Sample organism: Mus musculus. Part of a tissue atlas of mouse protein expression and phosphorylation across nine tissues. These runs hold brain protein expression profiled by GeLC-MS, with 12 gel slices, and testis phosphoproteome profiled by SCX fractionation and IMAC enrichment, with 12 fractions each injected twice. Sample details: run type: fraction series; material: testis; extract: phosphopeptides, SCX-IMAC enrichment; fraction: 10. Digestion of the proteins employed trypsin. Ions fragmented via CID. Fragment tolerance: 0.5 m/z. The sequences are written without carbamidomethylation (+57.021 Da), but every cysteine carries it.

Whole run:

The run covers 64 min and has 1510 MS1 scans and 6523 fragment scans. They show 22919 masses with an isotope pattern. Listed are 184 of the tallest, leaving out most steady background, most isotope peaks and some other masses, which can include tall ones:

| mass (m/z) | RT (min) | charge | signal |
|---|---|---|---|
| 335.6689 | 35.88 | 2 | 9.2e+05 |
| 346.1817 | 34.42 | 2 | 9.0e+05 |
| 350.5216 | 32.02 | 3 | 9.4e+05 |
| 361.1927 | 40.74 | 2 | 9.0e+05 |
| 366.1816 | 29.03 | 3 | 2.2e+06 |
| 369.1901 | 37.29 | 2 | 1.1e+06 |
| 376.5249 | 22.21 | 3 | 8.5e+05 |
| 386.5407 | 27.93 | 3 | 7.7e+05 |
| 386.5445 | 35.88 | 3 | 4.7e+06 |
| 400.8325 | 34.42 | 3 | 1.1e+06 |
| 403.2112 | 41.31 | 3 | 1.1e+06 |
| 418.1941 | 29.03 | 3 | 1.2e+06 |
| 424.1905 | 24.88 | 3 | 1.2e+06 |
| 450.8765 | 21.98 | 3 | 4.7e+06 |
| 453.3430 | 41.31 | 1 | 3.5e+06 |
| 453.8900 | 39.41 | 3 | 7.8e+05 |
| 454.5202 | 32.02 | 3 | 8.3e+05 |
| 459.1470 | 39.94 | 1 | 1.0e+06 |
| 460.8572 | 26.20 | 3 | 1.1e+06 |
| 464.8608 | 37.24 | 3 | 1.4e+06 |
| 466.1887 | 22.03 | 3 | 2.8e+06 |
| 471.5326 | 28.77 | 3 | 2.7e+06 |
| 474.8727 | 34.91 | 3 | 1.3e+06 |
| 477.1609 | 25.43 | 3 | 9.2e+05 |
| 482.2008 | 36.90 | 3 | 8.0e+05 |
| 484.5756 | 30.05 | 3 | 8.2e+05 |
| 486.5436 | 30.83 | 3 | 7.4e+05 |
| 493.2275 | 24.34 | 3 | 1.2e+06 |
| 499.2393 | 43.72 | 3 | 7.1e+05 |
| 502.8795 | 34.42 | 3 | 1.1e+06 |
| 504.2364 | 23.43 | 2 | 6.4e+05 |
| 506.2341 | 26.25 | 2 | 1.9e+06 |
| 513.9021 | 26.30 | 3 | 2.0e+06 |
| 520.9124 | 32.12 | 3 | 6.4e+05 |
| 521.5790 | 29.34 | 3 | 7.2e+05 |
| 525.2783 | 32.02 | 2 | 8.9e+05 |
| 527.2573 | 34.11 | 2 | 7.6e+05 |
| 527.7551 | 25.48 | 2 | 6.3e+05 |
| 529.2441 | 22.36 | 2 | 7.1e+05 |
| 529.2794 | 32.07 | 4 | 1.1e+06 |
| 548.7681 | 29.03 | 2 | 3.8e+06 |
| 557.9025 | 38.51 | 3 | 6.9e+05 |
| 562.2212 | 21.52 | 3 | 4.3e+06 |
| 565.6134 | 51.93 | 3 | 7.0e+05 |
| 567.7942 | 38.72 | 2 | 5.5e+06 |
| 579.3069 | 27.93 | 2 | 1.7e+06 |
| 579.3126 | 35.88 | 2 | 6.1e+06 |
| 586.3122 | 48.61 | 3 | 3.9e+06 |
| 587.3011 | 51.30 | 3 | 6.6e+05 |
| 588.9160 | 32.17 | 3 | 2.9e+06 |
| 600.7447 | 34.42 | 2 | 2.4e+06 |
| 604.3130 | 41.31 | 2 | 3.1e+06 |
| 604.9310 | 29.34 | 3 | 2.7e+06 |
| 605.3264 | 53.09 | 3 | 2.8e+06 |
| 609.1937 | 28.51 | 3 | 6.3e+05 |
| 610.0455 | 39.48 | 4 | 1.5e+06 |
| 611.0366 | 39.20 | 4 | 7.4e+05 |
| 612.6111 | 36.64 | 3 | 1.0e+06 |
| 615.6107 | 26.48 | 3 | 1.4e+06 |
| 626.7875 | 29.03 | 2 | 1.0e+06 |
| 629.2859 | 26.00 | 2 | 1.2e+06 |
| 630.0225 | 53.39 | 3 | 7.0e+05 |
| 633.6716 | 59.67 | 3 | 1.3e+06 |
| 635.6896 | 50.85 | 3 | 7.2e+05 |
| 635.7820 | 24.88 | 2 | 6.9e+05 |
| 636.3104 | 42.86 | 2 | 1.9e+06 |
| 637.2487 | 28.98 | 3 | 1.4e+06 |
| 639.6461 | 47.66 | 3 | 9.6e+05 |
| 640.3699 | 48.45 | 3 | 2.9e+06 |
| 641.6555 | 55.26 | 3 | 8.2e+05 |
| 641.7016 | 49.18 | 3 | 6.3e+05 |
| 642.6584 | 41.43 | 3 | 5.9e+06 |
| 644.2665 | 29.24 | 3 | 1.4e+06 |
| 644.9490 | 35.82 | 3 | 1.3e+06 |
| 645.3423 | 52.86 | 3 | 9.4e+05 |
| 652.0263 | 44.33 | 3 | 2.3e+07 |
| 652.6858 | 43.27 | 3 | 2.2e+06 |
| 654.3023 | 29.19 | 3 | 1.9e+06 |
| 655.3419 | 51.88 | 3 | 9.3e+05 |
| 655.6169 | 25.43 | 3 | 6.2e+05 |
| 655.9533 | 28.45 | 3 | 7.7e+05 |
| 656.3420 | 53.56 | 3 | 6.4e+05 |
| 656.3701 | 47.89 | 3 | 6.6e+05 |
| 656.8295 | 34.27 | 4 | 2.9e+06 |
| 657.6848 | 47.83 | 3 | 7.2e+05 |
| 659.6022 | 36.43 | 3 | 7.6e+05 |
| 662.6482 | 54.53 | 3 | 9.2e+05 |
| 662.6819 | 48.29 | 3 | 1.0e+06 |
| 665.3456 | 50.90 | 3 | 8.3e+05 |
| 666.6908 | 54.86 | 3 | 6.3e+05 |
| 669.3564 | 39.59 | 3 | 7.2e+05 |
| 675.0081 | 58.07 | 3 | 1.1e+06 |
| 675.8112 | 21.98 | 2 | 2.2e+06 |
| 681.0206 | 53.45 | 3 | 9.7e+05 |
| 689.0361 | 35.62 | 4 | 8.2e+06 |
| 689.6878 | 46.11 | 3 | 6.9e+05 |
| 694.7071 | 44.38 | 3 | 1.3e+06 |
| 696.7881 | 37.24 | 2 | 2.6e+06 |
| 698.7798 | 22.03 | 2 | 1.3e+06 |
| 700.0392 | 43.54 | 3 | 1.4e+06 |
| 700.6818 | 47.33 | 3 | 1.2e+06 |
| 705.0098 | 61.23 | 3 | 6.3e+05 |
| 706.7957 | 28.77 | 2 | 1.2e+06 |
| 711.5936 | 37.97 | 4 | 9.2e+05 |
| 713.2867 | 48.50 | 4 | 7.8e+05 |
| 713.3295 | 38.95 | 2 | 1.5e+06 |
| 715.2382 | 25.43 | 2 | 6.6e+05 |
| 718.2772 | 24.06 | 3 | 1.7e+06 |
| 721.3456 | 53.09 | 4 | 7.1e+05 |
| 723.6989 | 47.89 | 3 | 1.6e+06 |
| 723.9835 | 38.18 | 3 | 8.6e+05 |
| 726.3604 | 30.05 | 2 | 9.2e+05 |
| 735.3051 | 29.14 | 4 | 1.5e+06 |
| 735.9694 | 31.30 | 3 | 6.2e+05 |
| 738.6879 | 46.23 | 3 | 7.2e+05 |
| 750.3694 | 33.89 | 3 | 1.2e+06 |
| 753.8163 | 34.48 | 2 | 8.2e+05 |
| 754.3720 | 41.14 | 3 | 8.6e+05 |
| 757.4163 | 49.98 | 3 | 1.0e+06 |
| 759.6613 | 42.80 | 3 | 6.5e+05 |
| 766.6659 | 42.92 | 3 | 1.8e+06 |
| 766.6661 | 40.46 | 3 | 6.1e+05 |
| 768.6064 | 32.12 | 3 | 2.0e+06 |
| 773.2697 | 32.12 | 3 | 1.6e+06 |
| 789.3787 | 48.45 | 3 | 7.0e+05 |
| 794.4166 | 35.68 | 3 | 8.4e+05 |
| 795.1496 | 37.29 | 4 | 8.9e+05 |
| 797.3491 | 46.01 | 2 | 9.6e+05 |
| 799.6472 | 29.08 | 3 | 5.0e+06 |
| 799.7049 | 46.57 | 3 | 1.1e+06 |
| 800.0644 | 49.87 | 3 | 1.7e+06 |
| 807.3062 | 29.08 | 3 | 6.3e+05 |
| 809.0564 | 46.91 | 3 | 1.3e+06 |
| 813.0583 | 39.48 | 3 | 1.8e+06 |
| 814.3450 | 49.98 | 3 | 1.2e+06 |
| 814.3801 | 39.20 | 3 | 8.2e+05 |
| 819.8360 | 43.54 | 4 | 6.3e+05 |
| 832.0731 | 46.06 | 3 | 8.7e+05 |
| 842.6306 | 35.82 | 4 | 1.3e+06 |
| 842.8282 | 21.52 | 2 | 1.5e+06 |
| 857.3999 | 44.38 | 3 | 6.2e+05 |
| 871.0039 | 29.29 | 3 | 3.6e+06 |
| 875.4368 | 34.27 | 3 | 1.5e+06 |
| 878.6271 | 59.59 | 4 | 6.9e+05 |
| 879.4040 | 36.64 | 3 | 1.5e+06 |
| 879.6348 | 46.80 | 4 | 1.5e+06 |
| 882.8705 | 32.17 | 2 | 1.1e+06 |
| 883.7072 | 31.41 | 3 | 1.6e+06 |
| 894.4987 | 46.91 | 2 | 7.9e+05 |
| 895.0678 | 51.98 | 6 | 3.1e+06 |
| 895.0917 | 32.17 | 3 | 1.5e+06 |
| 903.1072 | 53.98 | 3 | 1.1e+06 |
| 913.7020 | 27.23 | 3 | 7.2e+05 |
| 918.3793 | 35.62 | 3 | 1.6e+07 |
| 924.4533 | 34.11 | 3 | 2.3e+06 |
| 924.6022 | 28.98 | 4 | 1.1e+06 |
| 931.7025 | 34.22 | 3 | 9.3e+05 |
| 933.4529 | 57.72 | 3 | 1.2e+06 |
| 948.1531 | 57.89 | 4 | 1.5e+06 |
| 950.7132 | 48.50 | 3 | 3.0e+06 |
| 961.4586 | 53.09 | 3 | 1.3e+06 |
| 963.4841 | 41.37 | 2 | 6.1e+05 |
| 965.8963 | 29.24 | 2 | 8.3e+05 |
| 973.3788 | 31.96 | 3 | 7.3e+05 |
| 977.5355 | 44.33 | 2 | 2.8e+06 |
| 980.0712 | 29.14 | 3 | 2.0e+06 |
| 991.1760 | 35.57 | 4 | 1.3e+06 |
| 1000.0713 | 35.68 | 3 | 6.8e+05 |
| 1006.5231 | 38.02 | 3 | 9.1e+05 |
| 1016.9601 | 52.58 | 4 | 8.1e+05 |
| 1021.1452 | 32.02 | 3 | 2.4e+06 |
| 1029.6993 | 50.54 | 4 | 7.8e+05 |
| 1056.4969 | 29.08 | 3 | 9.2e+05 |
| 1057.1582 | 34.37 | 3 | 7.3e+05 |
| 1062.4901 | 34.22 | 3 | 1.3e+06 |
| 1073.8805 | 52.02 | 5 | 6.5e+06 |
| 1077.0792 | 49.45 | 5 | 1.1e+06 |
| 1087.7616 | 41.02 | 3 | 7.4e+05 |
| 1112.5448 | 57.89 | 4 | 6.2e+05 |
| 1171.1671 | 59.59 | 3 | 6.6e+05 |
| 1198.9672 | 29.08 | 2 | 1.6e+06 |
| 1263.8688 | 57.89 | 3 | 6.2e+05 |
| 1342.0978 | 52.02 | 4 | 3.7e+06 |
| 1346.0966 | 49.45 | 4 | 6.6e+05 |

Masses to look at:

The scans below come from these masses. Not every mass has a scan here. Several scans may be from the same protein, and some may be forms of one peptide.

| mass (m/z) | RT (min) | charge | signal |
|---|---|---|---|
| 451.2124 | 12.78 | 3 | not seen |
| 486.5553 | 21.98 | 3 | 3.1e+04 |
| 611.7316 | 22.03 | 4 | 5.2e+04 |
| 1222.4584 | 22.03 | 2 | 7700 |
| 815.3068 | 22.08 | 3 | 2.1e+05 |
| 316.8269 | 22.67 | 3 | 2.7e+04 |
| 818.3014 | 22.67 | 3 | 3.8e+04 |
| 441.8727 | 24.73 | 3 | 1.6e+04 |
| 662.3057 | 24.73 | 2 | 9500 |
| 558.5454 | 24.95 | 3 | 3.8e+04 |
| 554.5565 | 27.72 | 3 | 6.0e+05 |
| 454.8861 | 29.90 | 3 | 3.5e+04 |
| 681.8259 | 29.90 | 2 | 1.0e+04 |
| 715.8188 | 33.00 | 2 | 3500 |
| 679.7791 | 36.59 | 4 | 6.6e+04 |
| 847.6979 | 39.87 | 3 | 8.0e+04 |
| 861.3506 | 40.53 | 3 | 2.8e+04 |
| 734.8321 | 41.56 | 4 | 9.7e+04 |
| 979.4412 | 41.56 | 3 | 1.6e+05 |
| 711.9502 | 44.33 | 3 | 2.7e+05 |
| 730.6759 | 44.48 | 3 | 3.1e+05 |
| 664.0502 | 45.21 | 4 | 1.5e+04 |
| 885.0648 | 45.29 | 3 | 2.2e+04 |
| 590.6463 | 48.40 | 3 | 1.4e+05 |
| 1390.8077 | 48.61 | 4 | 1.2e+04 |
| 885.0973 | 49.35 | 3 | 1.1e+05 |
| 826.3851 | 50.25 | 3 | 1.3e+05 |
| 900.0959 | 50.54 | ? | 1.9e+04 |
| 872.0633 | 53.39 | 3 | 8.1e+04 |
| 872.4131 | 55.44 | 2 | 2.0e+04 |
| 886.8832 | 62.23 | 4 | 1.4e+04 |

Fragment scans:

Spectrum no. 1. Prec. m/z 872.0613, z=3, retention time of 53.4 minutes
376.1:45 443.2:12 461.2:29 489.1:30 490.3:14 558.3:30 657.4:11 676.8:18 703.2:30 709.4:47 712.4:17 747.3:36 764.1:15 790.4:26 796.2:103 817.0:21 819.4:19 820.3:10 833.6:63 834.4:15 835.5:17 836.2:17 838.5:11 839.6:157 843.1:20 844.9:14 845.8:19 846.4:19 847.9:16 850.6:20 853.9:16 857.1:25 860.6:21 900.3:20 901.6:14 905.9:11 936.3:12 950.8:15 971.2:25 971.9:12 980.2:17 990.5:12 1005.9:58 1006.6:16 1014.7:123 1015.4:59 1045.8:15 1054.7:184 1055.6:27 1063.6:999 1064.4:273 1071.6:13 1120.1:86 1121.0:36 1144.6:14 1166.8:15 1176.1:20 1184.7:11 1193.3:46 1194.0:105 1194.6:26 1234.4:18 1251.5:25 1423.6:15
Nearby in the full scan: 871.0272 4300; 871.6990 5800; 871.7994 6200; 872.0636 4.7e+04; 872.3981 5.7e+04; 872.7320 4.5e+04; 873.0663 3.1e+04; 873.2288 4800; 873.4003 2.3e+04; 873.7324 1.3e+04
Best match: LDFLPEMMVDHCSLNSS[Phospho]PVSKK (50%) or LDFLPEMMVDHCSLNS[Phospho]SPVSKK (25%) or LDFLPEMMVDHCS[Phospho]LNSSPVSKK (20%)
Protein: Isoform 4 of CUGBP Elav-like family member 1 (Celf1, P28659-4)
Labelled peaks for the leading candidate: 461.2 y4, 558.3 y5 +P, 1063.6 y18 2+, 709.4 y18 3+, 1120.1 y19 2+ +L, 1194.0 y20 2+ +F, 796.2 y20 3+, 1251.5 y21 2+ +D, 376.1 b3 +LDF, 489.1 b4 +L, 1005.9 y17-H2O 2+, 1014.7 y18-H3PO4 2+ or y17 2+, 1054.7 y18-H2O 2+ or y18-NH3 2+, 839.6 prec-H3PO4 3+

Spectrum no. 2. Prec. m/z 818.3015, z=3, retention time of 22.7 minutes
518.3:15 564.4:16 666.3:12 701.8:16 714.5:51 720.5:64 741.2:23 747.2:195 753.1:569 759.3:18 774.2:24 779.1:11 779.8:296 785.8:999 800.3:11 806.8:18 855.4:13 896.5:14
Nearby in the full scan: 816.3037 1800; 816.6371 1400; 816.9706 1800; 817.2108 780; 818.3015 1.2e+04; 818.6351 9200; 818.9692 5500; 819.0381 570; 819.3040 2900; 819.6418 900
Best match: LRTDNAS[Phospho]DAS[Phospho]ESS[Phospho]DAESSSKR (15%) or LRTDNAS[Phospho]DAS[Phospho]ES[Phospho]SDAESSSKR (10%) or LRT[Phospho]DNASDAS[Phospho]ESS[Phospho]DAESSSKR (10%) or LRT[Phospho]DNASDAS[Phospho]ES[Phospho]SDAESSSKR (5%) or anything else (60%)
Protein: Probable JmjC domain-containing histone demethylation protein 2C (Jmjd1c, Q69ZK6), if the peptide is right
Labelled peaks for the leading candidate: 785.8 prec-H3PO4 3+

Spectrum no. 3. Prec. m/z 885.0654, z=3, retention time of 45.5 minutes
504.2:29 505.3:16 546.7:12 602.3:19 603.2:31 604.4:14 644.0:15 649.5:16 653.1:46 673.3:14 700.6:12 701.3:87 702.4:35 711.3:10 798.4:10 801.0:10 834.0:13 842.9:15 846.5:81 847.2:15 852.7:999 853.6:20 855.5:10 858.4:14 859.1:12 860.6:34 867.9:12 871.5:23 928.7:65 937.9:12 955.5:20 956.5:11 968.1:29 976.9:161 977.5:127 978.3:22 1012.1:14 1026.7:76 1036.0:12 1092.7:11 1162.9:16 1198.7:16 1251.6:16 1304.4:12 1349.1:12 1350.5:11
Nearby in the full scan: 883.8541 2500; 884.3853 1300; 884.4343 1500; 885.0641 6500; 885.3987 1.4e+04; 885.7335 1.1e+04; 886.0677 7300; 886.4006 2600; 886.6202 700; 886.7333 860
Best match: RS[Phospho]YDVPPPPMEPDHPFYSNISK (90%)
Protein: Phosphoglycerate mutase 1 (Pgam1, Q9DBJ1)
Labelled peaks: 653.1 y11 2+, 928.7 y16 2+, 976.9 y17 2+ +P, 1026.7 y18 2+ +V, 701.3 b5, 968.1 y17-H2O 2+, 504.2 b4-H3PO4, 603.2 b5-H3PO4, 1251.6 b11-H3PO4, 852.7 prec-H3PO4 3+, 604.4 b5-H3PO4 iso1, 702.4 b5 iso1

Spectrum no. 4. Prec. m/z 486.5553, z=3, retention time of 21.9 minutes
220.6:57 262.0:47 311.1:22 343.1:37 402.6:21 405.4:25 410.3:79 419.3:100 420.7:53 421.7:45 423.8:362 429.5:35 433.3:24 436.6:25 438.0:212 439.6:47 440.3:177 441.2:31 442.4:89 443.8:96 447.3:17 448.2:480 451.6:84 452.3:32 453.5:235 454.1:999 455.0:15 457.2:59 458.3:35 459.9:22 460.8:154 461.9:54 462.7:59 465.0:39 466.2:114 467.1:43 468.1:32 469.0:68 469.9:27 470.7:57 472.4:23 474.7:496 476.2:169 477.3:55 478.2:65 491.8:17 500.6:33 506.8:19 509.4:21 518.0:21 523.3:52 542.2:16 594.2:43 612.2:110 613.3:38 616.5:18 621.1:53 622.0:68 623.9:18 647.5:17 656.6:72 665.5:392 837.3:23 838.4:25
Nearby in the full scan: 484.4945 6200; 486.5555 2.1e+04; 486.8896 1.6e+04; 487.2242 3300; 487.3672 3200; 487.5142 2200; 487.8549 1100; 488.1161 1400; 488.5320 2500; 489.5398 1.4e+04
Best match: GASAHTSPQT[Phospho]PPAR (99%)
Protein: GTPase-activating Rap/Ran-GAP domain-like protein 3 (Garnl3, Q3V0G7)
Labelled peaks: 343.1 y3 +PAR, 440.3 y4 +P, 621.1 y5 +T[Phospho], 423.8 y7 2+ +PQ, 665.5 y12 2+, 443.8 y12 3+, 612.2 b7, 837.3 b9 +PQ, 419.3 b9 2+, 523.3 y5-H3PO4, 438.0 y12-H2O 3+, 460.8 b10-H3PO4 2+, 454.1 prec-H3PO4 3+, 441.2 y4 iso1, 613.3 b7 iso1

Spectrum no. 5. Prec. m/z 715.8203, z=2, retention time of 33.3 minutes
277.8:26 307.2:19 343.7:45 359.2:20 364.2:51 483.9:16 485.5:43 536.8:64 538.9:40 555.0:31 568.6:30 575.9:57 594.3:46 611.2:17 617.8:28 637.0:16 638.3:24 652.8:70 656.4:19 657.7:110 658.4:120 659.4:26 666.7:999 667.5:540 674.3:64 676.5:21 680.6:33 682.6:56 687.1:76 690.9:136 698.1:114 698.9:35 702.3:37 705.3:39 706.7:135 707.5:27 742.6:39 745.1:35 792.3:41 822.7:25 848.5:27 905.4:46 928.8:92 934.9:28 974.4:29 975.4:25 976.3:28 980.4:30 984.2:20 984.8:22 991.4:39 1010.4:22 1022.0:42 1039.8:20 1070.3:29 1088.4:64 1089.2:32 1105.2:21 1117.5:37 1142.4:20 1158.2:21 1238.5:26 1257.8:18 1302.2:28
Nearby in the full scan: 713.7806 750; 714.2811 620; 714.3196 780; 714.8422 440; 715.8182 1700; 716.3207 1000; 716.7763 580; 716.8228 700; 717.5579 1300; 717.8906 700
Best match: unassigned

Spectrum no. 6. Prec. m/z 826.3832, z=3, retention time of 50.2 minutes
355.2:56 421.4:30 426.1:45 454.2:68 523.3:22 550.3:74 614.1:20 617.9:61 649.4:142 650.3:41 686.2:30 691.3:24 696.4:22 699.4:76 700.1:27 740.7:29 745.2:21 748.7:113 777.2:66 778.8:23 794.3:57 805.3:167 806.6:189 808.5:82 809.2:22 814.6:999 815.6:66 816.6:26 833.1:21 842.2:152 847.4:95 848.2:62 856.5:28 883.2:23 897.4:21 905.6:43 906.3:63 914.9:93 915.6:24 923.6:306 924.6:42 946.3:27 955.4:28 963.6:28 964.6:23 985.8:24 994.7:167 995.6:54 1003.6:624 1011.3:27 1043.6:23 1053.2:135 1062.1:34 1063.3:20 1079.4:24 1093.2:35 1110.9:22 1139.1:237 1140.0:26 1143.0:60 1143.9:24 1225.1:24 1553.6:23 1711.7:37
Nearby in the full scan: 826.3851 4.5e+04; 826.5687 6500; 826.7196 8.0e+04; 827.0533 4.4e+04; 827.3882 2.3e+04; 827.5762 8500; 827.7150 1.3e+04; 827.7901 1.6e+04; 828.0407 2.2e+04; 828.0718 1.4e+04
Best match: EAGDVCYADVYRDGTGVVEFVR (99%)
Protein: Serine/arginine-rich splicing factor 1 (Srsf1, Q6PDM2)
Labelled peaks: 421.4 y3 +FVR, 550.3 y4 +E, 649.4 y5 +V, 805.3 y7 +GV, 963.6 y9 +GT, 617.9 y11 2+ +RD, 699.4 y12 2+ +Y, 806.6 y14 2+ +DV, 842.2 y15 2+ +A, 923.6 y16 2+ +Y, 1003.6 y17 2+ +C, 1053.2 y18 2+ +V, 1139.1 y20 2+ +GD, 914.9 b17 2+, 994.7 y17-H2O 2+, 355.2 b4-H2O, 1553.6 b14-H2O, 1711.7 b16-H2O, 748.7 y13 2+ or b13-H2O 2+, 650.3 y5 iso1

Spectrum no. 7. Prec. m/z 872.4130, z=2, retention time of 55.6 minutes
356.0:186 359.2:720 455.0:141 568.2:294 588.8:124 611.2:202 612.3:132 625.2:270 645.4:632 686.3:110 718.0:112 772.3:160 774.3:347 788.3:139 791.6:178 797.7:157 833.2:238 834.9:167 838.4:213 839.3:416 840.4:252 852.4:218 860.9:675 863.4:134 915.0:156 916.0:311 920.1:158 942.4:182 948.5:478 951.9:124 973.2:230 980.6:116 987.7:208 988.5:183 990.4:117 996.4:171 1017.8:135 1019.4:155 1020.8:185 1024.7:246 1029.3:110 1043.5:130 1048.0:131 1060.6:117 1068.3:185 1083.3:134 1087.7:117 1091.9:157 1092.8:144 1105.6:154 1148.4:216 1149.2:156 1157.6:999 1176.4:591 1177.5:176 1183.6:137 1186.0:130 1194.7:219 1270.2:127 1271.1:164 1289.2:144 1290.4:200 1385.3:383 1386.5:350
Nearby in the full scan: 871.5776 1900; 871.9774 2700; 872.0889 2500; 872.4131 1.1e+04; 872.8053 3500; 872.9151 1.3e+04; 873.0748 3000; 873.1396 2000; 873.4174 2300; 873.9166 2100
Best match: [Gln->pyro-Glu]-QLMVIGMDVYHDPSR (99%)
Protein: Piwi-like protein 2 (Piwil2, Q8CDG1)
Labelled peaks: 359.2 y3 +PSR, 611.2 y5 +HD, 774.3 y6 +Y, 1176.4 y10, 588.8 y10 2+, 645.4 y11 2+ +I, 356.0 b3 +[Gln->pyro-Glu]-QLM, 455.0 b4 +V, 568.2 b5 +I, 625.2 b6 +G, 942.4 a9, 863.4 prec-H2O 2+, 1177.5 y10 iso1

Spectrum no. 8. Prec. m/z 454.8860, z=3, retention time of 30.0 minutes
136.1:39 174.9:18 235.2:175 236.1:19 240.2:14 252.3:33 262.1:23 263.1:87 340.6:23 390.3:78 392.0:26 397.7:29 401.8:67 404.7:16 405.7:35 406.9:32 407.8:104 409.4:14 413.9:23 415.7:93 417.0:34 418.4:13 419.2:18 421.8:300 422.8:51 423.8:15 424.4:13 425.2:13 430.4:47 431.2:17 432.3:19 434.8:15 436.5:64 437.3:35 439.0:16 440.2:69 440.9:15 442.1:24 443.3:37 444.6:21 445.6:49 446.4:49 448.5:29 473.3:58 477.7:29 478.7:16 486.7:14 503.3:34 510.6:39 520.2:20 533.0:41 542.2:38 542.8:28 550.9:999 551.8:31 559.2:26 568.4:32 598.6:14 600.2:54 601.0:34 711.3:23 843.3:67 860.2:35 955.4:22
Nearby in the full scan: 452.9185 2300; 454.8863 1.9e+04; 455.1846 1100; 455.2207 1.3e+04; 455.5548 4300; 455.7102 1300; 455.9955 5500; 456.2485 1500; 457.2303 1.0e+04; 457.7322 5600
Best match: YVKEPY[Phospho]IQSR (99%)
Protein: Homeodomain-interacting protein kinase 4 (Hipk4, Q3V016)
Labelled peaks: 262.1 y2 +SR, 390.3 y3 +Q, 550.9 y8 2+, 263.1 b2 +YV, 421.8 b6-H2O 2+, 235.2 a2

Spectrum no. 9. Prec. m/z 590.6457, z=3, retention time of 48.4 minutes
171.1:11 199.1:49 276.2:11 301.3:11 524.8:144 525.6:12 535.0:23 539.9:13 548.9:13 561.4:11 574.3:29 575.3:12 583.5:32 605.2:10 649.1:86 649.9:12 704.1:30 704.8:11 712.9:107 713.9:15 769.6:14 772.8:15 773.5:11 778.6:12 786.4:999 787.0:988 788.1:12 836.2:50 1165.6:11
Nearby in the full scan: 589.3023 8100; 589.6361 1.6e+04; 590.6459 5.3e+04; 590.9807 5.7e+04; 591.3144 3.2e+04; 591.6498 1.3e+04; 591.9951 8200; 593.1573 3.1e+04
Best match: VVFQMPHQEIVDSLK (99%)
Protein: Piwi-like protein 2 (Piwil2, Q8CDG1)
Labelled peaks: 535.0 y9 2+, 1165.6 y10 +P, 583.5 y10 2+, 649.1 y11 2+ +M, 786.4 y13 2+ +FQ, 524.8 y13 3+, 836.2 y14 2+ +V, 199.1 b2 +VV, 574.3 y10-H2O 2+

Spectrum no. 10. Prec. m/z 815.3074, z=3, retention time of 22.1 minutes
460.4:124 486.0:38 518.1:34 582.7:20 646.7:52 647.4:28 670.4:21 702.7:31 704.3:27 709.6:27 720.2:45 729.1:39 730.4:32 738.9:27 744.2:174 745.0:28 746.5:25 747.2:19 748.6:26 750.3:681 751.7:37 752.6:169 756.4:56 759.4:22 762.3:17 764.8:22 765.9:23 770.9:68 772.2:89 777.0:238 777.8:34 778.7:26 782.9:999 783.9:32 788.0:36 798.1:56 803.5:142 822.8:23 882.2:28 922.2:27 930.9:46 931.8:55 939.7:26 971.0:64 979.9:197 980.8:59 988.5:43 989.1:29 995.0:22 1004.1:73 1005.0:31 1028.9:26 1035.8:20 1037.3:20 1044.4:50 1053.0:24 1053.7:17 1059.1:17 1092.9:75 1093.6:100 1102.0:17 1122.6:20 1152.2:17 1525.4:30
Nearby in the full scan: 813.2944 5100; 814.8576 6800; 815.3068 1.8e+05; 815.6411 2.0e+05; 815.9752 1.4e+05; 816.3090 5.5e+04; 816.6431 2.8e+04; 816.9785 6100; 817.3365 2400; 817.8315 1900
Best match: LQEDGCS[Phospho]S[Phospho]DEEDRKGSTSQR (95%)
Protein: Probable ATP-dependent RNA helicase DHX34 (Dhx34, Q9DBV3)
Labelled peaks: 460.4 y8 2+, 704.3 y12 2+, 788.0 y13 2+ +S[Phospho], 979.9 y16 2+ +GCS[Phospho], 1152.2 b9, 1525.4 b12 +EED, 738.9 y13-H3PO4 2+, 930.9 y16-H3PO4 2+, 988.5 y17-H3PO4 2+, 1053.0 y18-H3PO4 2+, 772.2 b7-H3PO4, 782.9 prec-H3PO4 3+

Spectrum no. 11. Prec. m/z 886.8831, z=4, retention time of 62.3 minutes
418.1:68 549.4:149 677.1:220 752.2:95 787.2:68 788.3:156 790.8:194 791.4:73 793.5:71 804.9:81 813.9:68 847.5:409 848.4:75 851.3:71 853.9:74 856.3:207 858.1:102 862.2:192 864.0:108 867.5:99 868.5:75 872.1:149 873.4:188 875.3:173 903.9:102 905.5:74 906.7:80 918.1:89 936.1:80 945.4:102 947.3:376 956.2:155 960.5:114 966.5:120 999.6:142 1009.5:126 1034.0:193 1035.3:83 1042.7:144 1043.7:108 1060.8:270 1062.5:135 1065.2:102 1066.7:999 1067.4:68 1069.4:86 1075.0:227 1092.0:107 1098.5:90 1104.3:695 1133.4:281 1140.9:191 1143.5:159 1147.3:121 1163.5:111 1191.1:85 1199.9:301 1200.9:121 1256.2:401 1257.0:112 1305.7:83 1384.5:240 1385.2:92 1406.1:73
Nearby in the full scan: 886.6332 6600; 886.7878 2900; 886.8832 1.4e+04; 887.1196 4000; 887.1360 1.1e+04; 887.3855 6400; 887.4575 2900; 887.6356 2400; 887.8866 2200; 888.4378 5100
Best match: KGSS[Phospho]TDISEDWEKDFDLDMTEEEVQMALSK picked at isotope +1 (35%) or KGS[Phospho]STDISEDWEKDFDLDMTEEEVQMALSK picked at isotope +1 (35%) or KGSSTDIS[Phospho]EDWEKDFDLDMTEEEVQMALSK picked at isotope +1 (15%) or KGSST[Phospho]DISEDWEKDFDLDMTEEEVQMALSK picked at isotope +1 (15%)
Protein: BSD domain-containing protein 1 (Bsdc1, Q80Y55)
Labelled peaks for the leading candidate: 418.1 y4, 549.4 y5 +M, 677.1 y6 +Q, 905.5 y8 +EV, 1163.5 y10 +EE, 1065.2 y18 2+, 853.9 y21 3+ +DWE, 856.3 b8, 1075.0 b18 2+, 1140.9 b19 2+ +M, 1191.1 b20 2+ +T, 1384.5 b23 2+ +EEE, 1066.7 b27 3+, 1104.3 b28 3+ +L, 752.2 b7-NH3, 862.2 prec-H3PO4 4+

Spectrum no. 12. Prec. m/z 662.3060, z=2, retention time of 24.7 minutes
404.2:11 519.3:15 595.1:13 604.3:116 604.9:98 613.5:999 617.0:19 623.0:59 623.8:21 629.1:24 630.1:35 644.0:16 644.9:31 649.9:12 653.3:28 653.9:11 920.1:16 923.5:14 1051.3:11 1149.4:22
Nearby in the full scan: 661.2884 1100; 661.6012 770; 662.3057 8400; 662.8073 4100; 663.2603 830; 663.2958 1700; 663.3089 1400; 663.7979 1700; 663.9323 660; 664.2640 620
Best match: [Gln->pyro-Glu]-QRS[Phospho]IQEDTKR (90%)
Protein: EH domain-binding protein 1 (Ehbp1, Q69ZW3)
Labelled peaks: 404.2 y3 +TKR, 519.3 y4 +D, 1149.4 b9, 630.1 y5-H2O, 923.5 b8-H3PO4, 613.5 prec-H3PO4 2+, 653.3 prec-H2O 2+

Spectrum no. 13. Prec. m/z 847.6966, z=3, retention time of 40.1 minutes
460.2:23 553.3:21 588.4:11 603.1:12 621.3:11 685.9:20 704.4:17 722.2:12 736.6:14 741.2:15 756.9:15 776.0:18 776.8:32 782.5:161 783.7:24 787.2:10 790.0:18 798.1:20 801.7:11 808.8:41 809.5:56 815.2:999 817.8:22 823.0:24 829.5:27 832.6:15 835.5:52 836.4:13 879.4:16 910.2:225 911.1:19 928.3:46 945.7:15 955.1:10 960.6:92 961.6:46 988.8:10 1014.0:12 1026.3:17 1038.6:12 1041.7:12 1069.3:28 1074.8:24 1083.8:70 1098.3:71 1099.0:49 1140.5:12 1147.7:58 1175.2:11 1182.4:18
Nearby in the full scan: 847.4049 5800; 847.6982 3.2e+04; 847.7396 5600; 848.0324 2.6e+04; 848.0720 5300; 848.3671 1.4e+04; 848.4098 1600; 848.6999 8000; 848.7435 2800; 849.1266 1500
Best match: RVIS[Phospho]DSESDIGGS[Phospho]DVEFKPDTK (45%) or RVISDSES[Phospho]DIGGS[Phospho]DVEFKPDTK (20%) or RVISDS[Phospho]ESDIGGS[Phospho]DVEFKPDTK (15%) or anything else (20%)
Protein: DNA mismatch repair protein Msh6 (Msh6, P54276), if the peptide is right
Labelled peaks for the leading candidate: 460.2 y4, 1069.3 b9, 553.3 b5-H3PO4, 928.3 b17-H3PO4 2+, 1098.3 b20-H3PO4 2+, 815.2 prec-H3PO4 3+

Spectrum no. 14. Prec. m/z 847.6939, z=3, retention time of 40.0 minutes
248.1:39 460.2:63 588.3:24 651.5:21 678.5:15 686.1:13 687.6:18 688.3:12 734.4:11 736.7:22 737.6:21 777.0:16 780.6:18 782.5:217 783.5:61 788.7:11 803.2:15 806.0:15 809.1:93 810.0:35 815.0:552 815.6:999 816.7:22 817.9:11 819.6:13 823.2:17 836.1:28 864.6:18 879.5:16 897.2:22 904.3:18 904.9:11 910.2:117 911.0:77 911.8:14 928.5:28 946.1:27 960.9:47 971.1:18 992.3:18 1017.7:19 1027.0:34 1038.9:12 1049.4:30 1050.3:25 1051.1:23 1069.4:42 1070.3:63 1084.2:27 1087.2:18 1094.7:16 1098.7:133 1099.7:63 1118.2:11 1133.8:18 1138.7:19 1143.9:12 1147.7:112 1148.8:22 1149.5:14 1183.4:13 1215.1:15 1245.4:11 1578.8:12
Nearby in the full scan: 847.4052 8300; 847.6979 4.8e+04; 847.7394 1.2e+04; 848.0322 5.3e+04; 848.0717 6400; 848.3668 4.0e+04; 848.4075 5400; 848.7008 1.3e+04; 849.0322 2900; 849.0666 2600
Best match: RVIS[Phospho]DSESDIGGS[Phospho]DVEFKPDTK (80%) or RVISDS[Phospho]ESDIGGS[Phospho]DVEFKPDTK (15%)
Protein: DNA mismatch repair protein Msh6 (Msh6, P54276)
Labelled peaks for the leading candidate: 248.1 y2 +TK, 460.2 y4 +PD, 588.3 y5 +K, 736.7 y13 2+, 946.1 y17 2+, 1069.4 b9, 1147.7 b20 2+, 897.2 y17-H3PO4 2+, 928.5 b17-H3PO4 2+, 1098.7 b20-H3PO4 2+, 815.0 prec-H3PO4 3+

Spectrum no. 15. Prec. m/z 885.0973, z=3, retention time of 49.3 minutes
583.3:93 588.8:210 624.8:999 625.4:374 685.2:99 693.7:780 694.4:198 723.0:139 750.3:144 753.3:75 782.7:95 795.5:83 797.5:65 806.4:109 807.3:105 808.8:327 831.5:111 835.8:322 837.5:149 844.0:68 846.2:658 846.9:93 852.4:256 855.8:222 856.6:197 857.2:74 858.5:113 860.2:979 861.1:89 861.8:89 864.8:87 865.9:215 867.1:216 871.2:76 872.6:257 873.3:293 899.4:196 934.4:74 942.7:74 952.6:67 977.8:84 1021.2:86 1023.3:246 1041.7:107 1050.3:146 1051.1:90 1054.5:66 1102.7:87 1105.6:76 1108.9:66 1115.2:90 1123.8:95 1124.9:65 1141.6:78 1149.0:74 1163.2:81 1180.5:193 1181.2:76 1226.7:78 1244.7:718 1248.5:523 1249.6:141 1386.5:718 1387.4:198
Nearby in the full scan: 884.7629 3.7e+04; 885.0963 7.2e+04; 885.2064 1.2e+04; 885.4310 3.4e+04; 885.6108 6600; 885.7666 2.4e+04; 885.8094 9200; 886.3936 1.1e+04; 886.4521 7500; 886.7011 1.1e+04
Best match: EVPDS[Phospho]PKKDASGLPQWSSQFLQK picked at isotope +1 (70%) or EVPDSPKKDAS[Phospho]GLPQWSSQFLQK picked at isotope +1 (10%) or anything else (20%)
Protein: Abasic site processing protein HMCES (Hmces, Q8R1M0), if the peptide is right
Labelled peaks for the leading candidate: 750.3 y6, 1248.5 y10, 624.8 y10 2+, 753.3 y13 2+ +SGL, 846.2 y15 2+ +DA, 808.8 y21 3+, 1386.5 b13-H2O, 693.7 b13-H2O 2+, 806.4 b15-H2O 2+, 899.4 b16-H2O 2+, 942.7 b17-H2O 2+, 1123.8 b20-H2O 2+, 1180.5 b21-H2O 2+, 1244.7 b22-H2O 2+, 837.5 y7 or y15-H2O 2+, 1023.3 y8 or y18 2+, 852.4 prec-H3PO4 3+, 1249.6 y10 iso1, 1387.4 b13-H2O iso1

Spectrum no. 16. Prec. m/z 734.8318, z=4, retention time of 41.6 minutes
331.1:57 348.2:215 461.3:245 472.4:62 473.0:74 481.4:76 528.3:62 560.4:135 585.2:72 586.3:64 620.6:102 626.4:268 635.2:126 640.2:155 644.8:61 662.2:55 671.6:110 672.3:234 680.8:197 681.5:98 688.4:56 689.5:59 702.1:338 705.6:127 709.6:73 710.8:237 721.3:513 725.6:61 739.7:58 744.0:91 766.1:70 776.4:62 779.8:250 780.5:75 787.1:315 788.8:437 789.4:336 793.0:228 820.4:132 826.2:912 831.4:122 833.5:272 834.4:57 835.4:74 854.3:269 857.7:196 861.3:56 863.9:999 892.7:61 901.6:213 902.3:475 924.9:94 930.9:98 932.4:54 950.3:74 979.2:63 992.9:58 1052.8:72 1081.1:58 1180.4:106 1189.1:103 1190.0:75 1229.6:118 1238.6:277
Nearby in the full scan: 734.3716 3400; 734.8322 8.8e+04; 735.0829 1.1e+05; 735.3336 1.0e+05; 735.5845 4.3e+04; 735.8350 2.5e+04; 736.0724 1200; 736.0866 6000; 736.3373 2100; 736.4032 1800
Best match: ERERS[Phospho]PGS[Phospho]PLPPLPEDGEGSEVINSK (99%)
Protein: Protein lin-37 homolog (Lin37, Q9D8N6)
Labelled peaks: 348.2 y3 +NSK, 461.3 y4 +I, 560.4 y5 +V, 689.5 y6 +E, 776.4 y7 +S, 833.5 y8 +G, 680.8 y13 2+, 835.4 b6, 902.3 b15 2+, 1052.8 b18 2+ +DGE, 702.1 b18 3+, 1081.1 b19 2+ +G, 1189.1 b21 2+ +SE, 1238.6 b22 2+ +V, 826.2 b22 3+, 863.9 b23 3+ +I, 331.1 y3-NH3, 481.4 b8-H3PO4 2+, 779.8 b13-H2O 2+, 1229.6 b22-H2O 2+, 635.2 b10 2+ or b11-H3PO4 2+, 640.2 b16 3+ or b5-H3PO4, 721.3 b19 3+ or b5-NH3, 788.8 b13 2+ or b14-H3PO4 2+, 710.8 prec-H3PO4 4+

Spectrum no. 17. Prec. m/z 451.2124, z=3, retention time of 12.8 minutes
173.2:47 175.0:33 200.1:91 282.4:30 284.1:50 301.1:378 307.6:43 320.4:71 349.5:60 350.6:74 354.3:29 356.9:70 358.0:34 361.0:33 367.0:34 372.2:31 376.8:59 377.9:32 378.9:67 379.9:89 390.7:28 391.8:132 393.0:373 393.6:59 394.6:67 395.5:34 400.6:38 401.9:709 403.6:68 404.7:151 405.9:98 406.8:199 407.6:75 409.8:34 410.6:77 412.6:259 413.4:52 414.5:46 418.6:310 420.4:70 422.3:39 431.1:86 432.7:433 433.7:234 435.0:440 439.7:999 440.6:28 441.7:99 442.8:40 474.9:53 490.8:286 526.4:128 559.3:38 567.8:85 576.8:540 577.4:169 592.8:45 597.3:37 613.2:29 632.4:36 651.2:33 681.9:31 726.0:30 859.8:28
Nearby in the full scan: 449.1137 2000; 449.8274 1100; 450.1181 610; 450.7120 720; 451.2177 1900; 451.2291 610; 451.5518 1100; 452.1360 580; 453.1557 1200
Best match: unidentified

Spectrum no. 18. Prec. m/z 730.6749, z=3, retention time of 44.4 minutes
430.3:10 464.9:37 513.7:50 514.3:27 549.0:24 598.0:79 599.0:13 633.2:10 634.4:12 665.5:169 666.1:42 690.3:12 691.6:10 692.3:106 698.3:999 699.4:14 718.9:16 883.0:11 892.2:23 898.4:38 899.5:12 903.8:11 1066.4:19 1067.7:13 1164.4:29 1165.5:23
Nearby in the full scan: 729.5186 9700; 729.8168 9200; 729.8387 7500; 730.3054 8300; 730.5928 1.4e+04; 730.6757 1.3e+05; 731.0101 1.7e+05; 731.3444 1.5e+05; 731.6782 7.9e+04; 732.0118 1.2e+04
Best match: RIDFTPVS[Phospho]PAPS[Phospho]PTRGFGK (50%) or RIDFT[Phospho]PVSPAPS[Phospho]PTRGFGK (40%)
Protein: PABIR family member 2 (Pabir2, Q6NZE7)
Labelled peaks for the leading candidate: 665.5 y6, 513.7 y9 2+ +PS[Phospho]P, 598.0 y11 2+ +PA, 1164.4 b10, 892.2 b15 2+, 464.9 y9-H3PO4 2+, 898.4 b8-H3PO4, 1066.4 b10-H3PO4, 666.1 b12-H3PO4 2+, 698.3 prec-H3PO4 3+, 899.5 b8-H3PO4 iso1, 1165.5 b10 iso1

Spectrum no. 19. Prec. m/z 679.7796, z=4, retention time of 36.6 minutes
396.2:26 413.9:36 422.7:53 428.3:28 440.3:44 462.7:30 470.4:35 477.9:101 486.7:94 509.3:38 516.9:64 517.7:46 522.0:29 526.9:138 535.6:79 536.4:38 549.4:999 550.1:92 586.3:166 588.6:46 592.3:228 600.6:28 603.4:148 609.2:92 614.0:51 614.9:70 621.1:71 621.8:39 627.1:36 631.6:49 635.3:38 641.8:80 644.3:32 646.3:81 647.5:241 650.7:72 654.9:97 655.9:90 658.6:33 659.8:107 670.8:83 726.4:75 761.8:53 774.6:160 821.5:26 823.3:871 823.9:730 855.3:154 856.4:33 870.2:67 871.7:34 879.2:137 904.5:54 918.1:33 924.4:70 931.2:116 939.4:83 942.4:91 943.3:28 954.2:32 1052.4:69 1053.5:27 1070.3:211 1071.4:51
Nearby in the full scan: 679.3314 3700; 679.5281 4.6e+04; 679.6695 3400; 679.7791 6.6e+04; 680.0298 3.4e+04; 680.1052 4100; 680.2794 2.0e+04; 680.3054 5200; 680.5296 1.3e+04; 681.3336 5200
Best match: S[Phospho]RSESDLSQPESDEEGY[Phospho]ALSGRR picked at isotope +1 (20%) or S[Phospho]RSESDLSQPES[Phospho]DEEGYALSGRR picked at isotope +1 (15%) or S[Phospho]RSESDLSQPESDEEGYALS[Phospho]GRR picked at isotope +1 (10%) or SRS[Phospho]ESDLSQPESDEEGY[Phospho]ALSGRR picked at isotope +1 (10%) or anything else (45%)
Protein: HECT-type E3 ubiquitin transferase (Herc1, E9PZP8), if the peptide is right
Labelled peaks for the leading candidate: 823.3 y14 2+, 549.4 y14 3+, 592.3 y15 3+ +Q, 931.2 y16 2+ +S, 627.1 b5, 855.3 b7 +DL, 942.4 b8 +S, 1070.3 b9 +Q, 644.3 b6-H3PO4, 924.4 b8-H2O, 422.7 b8-H3PO4 2+, 1052.4 b9-H2O, 486.7 b9-H3PO4 2+, 609.2 b5-H2O or y10 2+, 879.2 b15 2+ or y15-NH3 2+, 856.4 b7 iso1, 943.3 b8 iso1

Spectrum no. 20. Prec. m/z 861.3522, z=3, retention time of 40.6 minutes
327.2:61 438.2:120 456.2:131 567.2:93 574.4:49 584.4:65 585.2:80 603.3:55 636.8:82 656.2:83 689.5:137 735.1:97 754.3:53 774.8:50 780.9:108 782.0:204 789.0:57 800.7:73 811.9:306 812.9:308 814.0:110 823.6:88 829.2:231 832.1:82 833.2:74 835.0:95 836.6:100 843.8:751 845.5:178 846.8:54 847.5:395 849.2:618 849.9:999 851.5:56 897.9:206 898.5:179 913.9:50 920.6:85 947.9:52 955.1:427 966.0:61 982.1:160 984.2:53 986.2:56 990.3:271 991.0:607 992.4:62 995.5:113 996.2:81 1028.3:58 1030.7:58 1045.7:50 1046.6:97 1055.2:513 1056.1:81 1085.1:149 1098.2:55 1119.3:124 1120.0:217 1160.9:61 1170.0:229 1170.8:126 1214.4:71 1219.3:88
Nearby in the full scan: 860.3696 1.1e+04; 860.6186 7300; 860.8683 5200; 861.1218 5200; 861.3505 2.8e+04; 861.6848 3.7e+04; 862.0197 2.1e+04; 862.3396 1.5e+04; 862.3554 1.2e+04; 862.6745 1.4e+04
Best match: ENTEEANTMGQTANEDHFDWDK (90%)
Protein: Scm polycomb group protein like 2 (Scml2, B1AVB2)
Labelled peaks: 782.0 y13 2+, 897.9 y15 2+ +TM, 955.1 y16 2+ +N, 990.3 y17 2+ +A, 1055.2 y18 2+ +E, 1119.3 y19 2+ +E, 1170.0 y20 2+ +T, 327.2 b3-H2O, 456.2 b4-H2O, 585.2 b5-H2O, 656.2 b6-H2O, 992.4 a9, 689.5 y11 2+ or b13 2+, 847.5 y6 or y14 2+

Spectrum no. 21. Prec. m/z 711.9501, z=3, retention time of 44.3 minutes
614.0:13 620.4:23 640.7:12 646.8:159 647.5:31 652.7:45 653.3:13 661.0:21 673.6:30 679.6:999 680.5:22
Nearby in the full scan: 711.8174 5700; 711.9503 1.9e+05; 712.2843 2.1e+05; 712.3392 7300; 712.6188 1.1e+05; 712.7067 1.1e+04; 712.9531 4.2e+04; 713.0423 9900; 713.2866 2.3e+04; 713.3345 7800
Best match: no peptide assigned

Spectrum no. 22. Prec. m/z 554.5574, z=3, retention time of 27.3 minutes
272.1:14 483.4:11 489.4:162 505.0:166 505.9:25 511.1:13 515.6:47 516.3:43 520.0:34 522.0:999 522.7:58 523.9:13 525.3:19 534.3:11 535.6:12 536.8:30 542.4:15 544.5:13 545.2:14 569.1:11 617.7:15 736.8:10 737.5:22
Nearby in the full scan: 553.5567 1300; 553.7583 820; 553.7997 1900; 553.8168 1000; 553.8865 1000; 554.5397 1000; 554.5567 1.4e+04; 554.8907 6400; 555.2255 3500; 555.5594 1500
Best match: RS[Phospho]SDGSLS[Phospho]HEDLAK (20%) or RSS[Phospho]DGSLS[Phospho]HEDLAK (15%) or RS[Phospho]SDGS[Phospho]LSHEDLAK (10%) or RSS[Phospho]DGS[Phospho]LSHEDLAK (10%) or anything else (45%)
Protein: Liprin-alpha 1 (Ppfia1, B8QI33), if the peptide is right
Labelled peaks for the leading candidate: 520.0 y10-H3PO4 2+, 522.0 prec-H3PO4 3+

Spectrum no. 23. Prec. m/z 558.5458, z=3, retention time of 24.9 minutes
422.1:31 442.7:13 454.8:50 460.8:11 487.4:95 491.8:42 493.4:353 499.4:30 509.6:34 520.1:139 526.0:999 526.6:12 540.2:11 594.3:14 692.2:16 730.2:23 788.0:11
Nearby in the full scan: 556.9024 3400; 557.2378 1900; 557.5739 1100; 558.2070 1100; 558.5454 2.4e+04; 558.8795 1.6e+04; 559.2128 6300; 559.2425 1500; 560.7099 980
Best match: VDGPRS[Phospho]PS[Phospho]YGRS[Phospho]R (50%) or VDGPRS[Phospho]PSY[Phospho]GRS[Phospho]R (10%) or VDGPRS[Phospho]PS[Phospho]Y[Phospho]GRSR (10%) or anything else (30%)
Protein: Serine/arginine-rich splicing factor 1 (Srsf1, Q6PDM2), if the peptide is right
Labelled peaks for the leading candidate: 491.8 y7 2+, 730.2 y11 2+, 487.4 y11 3+, 454.8 y11-H3PO4 3+, 594.3 b6-H3PO4, 526.0 prec-H3PO4 3+

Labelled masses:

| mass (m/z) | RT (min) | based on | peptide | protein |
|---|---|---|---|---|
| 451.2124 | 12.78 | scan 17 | no label | - |
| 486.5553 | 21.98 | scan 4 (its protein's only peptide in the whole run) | GASAHTSPQT[Phospho]PPAR | Garnl3 (rests on one peptide) |
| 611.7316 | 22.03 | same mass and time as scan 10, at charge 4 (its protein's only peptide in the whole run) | LQEDGCS[Phospho]S[Phospho]DEEDRKGSTSQR | Dhx34 (rests on one peptide) |
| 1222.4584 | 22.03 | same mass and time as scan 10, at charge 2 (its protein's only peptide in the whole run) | LQEDGCS[Phospho]S[Phospho]DEEDRKGSTSQR | Dhx34 (rests on one peptide) |
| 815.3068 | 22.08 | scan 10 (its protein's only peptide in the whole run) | LQEDGCS[Phospho]S[Phospho]DEEDRKGSTSQR | Dhx34 (rests on one peptide) |
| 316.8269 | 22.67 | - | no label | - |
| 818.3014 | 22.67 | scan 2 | LRTDNAS[Phospho]DAS[Phospho]ESS[Phospho]DAESSSKR (only a guess) | Jmjd1c, if the peptide is right |
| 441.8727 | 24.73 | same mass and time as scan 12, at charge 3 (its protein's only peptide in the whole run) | [Gln->pyro-Glu]-QRS[Phospho]IQEDTKR | Ehbp1 (rests on one peptide) |
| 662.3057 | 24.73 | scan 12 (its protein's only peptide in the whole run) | [Gln->pyro-Glu]-QRS[Phospho]IQEDTKR | Ehbp1 (rests on one peptide) |
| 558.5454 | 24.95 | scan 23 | VDGPRS[Phospho]PS[Phospho]YGRS[Phospho]R (uncertain) | Srsf1, if the peptide is right |
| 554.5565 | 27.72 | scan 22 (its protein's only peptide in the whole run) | RS[Phospho]SDGSLS[Phospho]HEDLAK (only a guess) | Ppfia1, if the peptide is right (rests on one peptide) |
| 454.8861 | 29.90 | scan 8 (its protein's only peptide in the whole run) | YVKEPY[Phospho]IQSR | Hipk4 (rests on one peptide) |
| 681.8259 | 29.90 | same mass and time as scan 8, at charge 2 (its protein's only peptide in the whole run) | YVKEPY[Phospho]IQSR | Hipk4 (rests on one peptide) |
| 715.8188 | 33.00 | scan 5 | no label | - |
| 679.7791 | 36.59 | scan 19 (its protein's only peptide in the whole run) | S[Phospho]RSESDLSQPESDEEGY[Phospho]ALSGRR picked at isotope +1 (only a guess) | Herc1, if the peptide is right (rests on one peptide) |
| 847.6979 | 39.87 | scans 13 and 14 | RVIS[Phospho]DSESDIGGS[Phospho]DVEFKPDTK (site uncertain) | Msh6 |
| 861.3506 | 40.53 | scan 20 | ENTEEANTMGQTANEDHFDWDK | Scml2 |
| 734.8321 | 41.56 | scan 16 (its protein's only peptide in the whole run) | ERERS[Phospho]PGS[Phospho]PLPPLPEDGEGSEVINSK | Lin37 (rests on one peptide) |
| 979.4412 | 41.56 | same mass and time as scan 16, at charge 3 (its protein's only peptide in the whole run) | ERERS[Phospho]PGS[Phospho]PLPPLPEDGEGSEVINSK | Lin37 (rests on one peptide) |
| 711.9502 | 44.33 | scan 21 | no label | - |
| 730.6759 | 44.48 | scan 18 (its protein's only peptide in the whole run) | RIDFTPVS[Phospho]PAPS[Phospho]PTRGFGK (site uncertain) | Pabir2 (rests on one peptide) |
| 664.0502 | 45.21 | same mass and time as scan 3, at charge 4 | RS[Phospho]YDVPPPPMEPDHPFYSNISK | Pgam1 |
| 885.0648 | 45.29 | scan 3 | RS[Phospho]YDVPPPPMEPDHPFYSNISK | Pgam1 |
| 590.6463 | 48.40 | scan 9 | VVFQMPHQEIVDSLK | Piwil2 |
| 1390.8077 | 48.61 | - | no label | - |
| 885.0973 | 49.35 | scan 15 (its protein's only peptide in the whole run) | EVPDS[Phospho]PKKDASGLPQWSSQFLQK picked at isotope +1 (uncertain) | Hmces, if the peptide is right (rests on one peptide) |
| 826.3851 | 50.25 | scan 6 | EAGDVCYADVYRDGTGVVEFVR | Srsf1 |
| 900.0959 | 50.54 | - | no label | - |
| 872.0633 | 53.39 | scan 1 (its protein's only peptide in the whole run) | LDFLPEMMVDHCSLNSS[Phospho]PVSKK (site uncertain) | Celf1 (rests on one peptide) |
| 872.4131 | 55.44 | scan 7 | [Gln->pyro-Glu]-QLMVIGMDVYHDPSR | Piwil2 |
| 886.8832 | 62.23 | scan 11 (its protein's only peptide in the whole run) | KGSS[Phospho]TDISEDWEKDFDLDMTEEEVQMALSK picked at isotope +1 (site uncertain) | Bsdc1 (rests on one peptide) |

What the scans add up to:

- Scans 7 and 9: 2 peptides of Piwi-like protein 2 (Piwil2, Q8CDG1). These scans cover residues 736-750 and 773-787 of its 971 residues.